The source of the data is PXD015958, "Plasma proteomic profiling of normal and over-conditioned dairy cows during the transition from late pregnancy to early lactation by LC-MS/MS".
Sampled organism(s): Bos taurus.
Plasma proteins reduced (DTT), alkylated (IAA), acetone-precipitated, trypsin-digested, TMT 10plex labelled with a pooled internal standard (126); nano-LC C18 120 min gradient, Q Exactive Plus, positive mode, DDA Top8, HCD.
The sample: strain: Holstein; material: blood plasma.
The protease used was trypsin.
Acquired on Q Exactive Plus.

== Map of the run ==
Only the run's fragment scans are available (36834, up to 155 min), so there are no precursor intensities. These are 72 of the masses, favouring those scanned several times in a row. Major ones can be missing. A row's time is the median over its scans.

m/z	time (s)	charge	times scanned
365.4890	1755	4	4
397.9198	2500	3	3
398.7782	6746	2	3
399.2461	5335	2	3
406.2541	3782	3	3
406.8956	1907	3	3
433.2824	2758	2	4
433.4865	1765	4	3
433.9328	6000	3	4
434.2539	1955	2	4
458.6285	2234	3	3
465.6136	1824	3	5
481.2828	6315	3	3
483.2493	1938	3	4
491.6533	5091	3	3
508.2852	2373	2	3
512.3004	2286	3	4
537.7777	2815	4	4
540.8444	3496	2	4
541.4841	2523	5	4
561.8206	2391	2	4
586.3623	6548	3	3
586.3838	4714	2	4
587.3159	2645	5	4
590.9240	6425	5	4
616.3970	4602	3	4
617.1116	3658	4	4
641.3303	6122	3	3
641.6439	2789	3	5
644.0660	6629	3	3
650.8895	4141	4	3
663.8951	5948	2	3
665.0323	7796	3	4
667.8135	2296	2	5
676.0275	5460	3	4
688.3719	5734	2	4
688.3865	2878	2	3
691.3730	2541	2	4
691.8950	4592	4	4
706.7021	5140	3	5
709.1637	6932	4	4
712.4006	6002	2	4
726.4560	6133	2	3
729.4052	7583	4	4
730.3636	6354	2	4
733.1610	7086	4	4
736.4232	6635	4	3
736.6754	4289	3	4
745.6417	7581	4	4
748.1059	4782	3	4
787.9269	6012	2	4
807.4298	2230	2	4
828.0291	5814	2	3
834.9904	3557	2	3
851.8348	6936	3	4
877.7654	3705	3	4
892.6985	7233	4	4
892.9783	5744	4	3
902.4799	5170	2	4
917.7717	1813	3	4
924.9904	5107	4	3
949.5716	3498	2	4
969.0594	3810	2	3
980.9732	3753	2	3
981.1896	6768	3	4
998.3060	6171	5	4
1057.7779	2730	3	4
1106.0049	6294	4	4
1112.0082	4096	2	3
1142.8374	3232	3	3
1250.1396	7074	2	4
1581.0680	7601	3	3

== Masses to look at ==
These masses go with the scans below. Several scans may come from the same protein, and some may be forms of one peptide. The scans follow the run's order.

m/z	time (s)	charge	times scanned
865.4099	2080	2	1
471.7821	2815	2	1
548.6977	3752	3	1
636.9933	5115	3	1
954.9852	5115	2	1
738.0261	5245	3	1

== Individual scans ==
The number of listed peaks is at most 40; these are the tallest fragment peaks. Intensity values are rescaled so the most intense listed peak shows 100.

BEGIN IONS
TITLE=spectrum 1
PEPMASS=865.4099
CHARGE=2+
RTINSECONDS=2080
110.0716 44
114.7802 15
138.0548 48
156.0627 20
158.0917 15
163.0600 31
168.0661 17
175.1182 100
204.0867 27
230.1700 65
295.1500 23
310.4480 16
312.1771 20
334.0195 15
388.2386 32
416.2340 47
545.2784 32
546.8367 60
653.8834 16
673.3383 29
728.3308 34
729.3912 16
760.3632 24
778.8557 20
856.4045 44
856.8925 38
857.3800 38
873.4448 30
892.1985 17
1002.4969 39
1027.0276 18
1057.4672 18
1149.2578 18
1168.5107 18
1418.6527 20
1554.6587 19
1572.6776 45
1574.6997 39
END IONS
Annotation:
175.1182  y1 +R
312.1771  y2 +H
728.3308  y5 +QC(+57.02)Q
857.3800  y6 +E
1057.4672  y8 +SL
416.2340  b2 +(+229.16)-GE
545.2784  b3 +E
673.3383  b4 +Q
760.3632  b5 +S
873.4448  b6 +L
1002.4969  b7 +E
1418.6527  b10 +QC(+57.02)Q
158.0917  y1-NH3
295.1500  y2-NH3
1168.5107  y9-NH3
388.2386  a2
856.4045  precursor-H2O++
856.8925  precursor-NH3++
110.0716  imm H
230.1700  whole tag
Likeliest peptide: (+229.16)-GEEQSLEQC(+57.02)QHR, 99%

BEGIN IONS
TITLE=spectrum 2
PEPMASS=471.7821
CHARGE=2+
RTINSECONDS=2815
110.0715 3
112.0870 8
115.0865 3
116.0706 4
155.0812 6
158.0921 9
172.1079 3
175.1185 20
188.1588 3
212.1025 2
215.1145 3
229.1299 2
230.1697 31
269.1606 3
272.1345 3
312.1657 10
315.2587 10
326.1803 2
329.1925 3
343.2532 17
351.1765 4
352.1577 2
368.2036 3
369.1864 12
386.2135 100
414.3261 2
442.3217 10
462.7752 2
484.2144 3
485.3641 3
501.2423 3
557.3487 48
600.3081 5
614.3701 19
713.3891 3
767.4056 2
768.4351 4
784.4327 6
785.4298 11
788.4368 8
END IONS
Annotation:
175.1185  y1 +R
329.1925  y3 +PG
386.2135  y4 +G
501.2423  y5 +D
600.3081  y6 +V
343.2532  b1 +(+229.16)-L
442.3217  b2 +V
557.3487  b3 +D
614.3701  b4 +G
158.0921  y1-NH3
215.1145  y2-NH3
312.1657  y3-NH3
368.2036  y4-H2O
369.1864  y4-NH3
484.2144  y5-NH3
315.2587  a1
414.3261  a2
462.7752  precursor-H2O++
155.0812  int GP
212.1025  int GPG
112.0870  imm R-NH3
230.1697  whole tag
Likeliest peptide: (+229.16)-LVDGPGR, 99%

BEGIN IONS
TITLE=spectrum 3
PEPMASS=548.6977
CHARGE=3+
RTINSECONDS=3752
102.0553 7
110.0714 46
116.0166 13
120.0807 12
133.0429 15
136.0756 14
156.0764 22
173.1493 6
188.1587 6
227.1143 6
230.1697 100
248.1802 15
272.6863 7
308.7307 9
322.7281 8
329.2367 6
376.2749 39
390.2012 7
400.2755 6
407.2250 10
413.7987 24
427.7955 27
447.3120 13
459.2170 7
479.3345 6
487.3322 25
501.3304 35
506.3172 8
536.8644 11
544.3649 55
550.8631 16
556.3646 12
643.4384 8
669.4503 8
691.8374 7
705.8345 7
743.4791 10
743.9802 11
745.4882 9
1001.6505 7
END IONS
Annotation:
376.2749  y1 +K(+229.16)
447.3120  y2 +A
544.3649  y3 +P
272.6863  y3++
643.4384  y4 +V
322.7281  b2++ +(+229.16)-GK(+229.16)
427.7955  b4++ +PI
1001.6505  b5 +F
501.3304  b5++
550.8631  b6++ +V
120.0807  imm F
230.1697  whole tag
Likeliest peptide: (+229.16)-GK(+229.16)PIFVPAK(+229.16), 99%

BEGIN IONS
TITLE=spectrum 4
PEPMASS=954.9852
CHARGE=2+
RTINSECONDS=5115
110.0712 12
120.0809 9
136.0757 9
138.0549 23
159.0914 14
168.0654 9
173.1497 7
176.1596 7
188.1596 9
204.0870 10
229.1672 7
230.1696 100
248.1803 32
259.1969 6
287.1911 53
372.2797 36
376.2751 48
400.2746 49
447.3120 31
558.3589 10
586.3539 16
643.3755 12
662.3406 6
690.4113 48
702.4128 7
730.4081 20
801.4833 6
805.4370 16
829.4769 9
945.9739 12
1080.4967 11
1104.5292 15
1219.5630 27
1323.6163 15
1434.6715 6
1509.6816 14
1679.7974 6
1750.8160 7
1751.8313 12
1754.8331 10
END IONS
Annotation:
376.2751  y1 +K(+229.16)
447.3120  y2 +A
690.4113  y4 +GW
805.4370  y5 +D
1080.4967  y7 +C(+57.02)D
1323.6163  y10 +GSV
287.1911  b1 +(+229.16)-G
400.2746  b2 +I
586.3539  b3 +W
643.3755  b4 +G
730.4081  b5 +S
829.4769  b6 +V
1104.5292  b8 +C(+57.02)D
1219.5630  b9 +D
259.1969  a1
372.2797  a2
558.3589  a3
702.4128  a5
801.4833  a6
945.9739  precursor-H2O++
159.0914  imm W
230.1696  whole tag
Likeliest peptide: (+229.16)-GIWGSVC(+57.02)DDGWAK(+229.16), 99%

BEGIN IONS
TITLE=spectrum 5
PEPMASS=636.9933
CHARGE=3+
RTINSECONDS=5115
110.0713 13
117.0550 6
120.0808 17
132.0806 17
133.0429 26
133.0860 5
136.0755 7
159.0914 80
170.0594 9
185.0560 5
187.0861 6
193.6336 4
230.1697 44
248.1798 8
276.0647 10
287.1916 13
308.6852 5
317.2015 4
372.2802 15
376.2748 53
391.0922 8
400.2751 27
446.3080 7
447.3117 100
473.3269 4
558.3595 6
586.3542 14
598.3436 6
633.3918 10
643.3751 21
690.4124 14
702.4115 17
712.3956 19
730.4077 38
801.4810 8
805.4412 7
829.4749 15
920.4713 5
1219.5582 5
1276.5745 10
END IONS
Same neutral mass as scan 4, in a different charge state and at about the same time. Shared peaks include scan 4's b4, b5, b6, b9, y1, y2, y4 and y5.
Annotation:
376.2748  y1 +K(+229.16)
447.3117  y2 +A
633.3918  y3 +W
317.2015  y3++
690.4124  y4 +G
805.4412  y5 +D
920.4713  y6 +D
287.1916  b1 +(+229.16)-G
400.2751  b2 +I
586.3542  b3 +W
643.3751  b4 +G
730.4077  b5 +S
829.4749  b6 +V
1219.5582  b9 +C(+57.02)DD
1276.5745  b10 +G
308.6852  y3-NH3++
712.3956  b5-H2O
372.2802  a2
558.3595  a3
702.4115  a5
801.4810  a6
276.0647  int C(+57.02)D
391.0922  int C(+57.02)DD
133.0429  imm C(cam)
159.0914  imm W
230.1697  whole tag
Likeliest peptide: (+229.16)-GIWGSVC(+57.02)DDGWAK(+229.16), 99%

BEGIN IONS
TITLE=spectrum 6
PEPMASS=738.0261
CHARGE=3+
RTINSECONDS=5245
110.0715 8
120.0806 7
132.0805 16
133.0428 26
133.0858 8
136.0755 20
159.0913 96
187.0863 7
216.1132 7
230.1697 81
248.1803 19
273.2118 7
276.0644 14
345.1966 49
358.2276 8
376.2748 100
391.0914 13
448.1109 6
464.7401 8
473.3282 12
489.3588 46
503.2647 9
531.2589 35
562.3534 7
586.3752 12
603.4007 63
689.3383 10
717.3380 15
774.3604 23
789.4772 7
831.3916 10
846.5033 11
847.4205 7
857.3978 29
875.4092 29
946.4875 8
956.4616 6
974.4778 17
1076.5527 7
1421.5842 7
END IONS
Annotation:
376.2748  y1 +K(+229.16)
489.3588  y2 +L
603.4007  y3 +N
789.4772  y4 +W
846.5033  y5 +G
1076.5527  y7 +DD
345.1966  b1 +(+229.16)-N(+0.98)
531.2589  b3 +GE
717.3380  b4 +W
774.3604  b5 +G
875.4092  b6 +T
974.4778  b7 +V
1421.5842  b11
586.3752  y3-NH3
831.3916  y12-H2O++
857.3978  b6-H2O
956.4616  b7-H2O
503.2647  a3
946.4875  a7
276.0644  int C(+57.02)D
391.0914  int C(+57.02)DD
448.1109  int C(+57.02)DDG
133.0428  imm C(cam)
159.0913  imm W
230.1697  whole tag
Likeliest peptide: (+229.16)-N(+0.98)GEWGTVC(+57.02)DDGWNLK(+229.16) via the M+2 peak, 80%

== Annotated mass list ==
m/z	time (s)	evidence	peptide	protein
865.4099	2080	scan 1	(+229.16)-GEEQSLEQC(+57.02)QHR	CD5L
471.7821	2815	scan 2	(+229.16)-LVDGPGR	CD5L
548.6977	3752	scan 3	(+229.16)-GK(+229.16)PIFVPAK(+229.16)	CD5L
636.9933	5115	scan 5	(+229.16)-GIWGSVC(+57.02)DDGWAK(+229.16)	CD5L
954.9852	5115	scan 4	(+229.16)-GIWGSVC(+57.02)DDGWAK(+229.16)	CD5L
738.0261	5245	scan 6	(+229.16)-N(+0.98)GEWGTVC(+57.02)DDGWNLK(+229.16) via the M+2 peak (uncertain)	CD5L, if the peptide is right

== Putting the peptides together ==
- Scans 1, 2, 3, 4 and 5: 4 peptides of CD5 molecule like (CD5L, A6QNW7). These scans cover residues 239-245, 362-374, 387-395 and 416-427 of its 451 residues. Scan 6 may belong here too.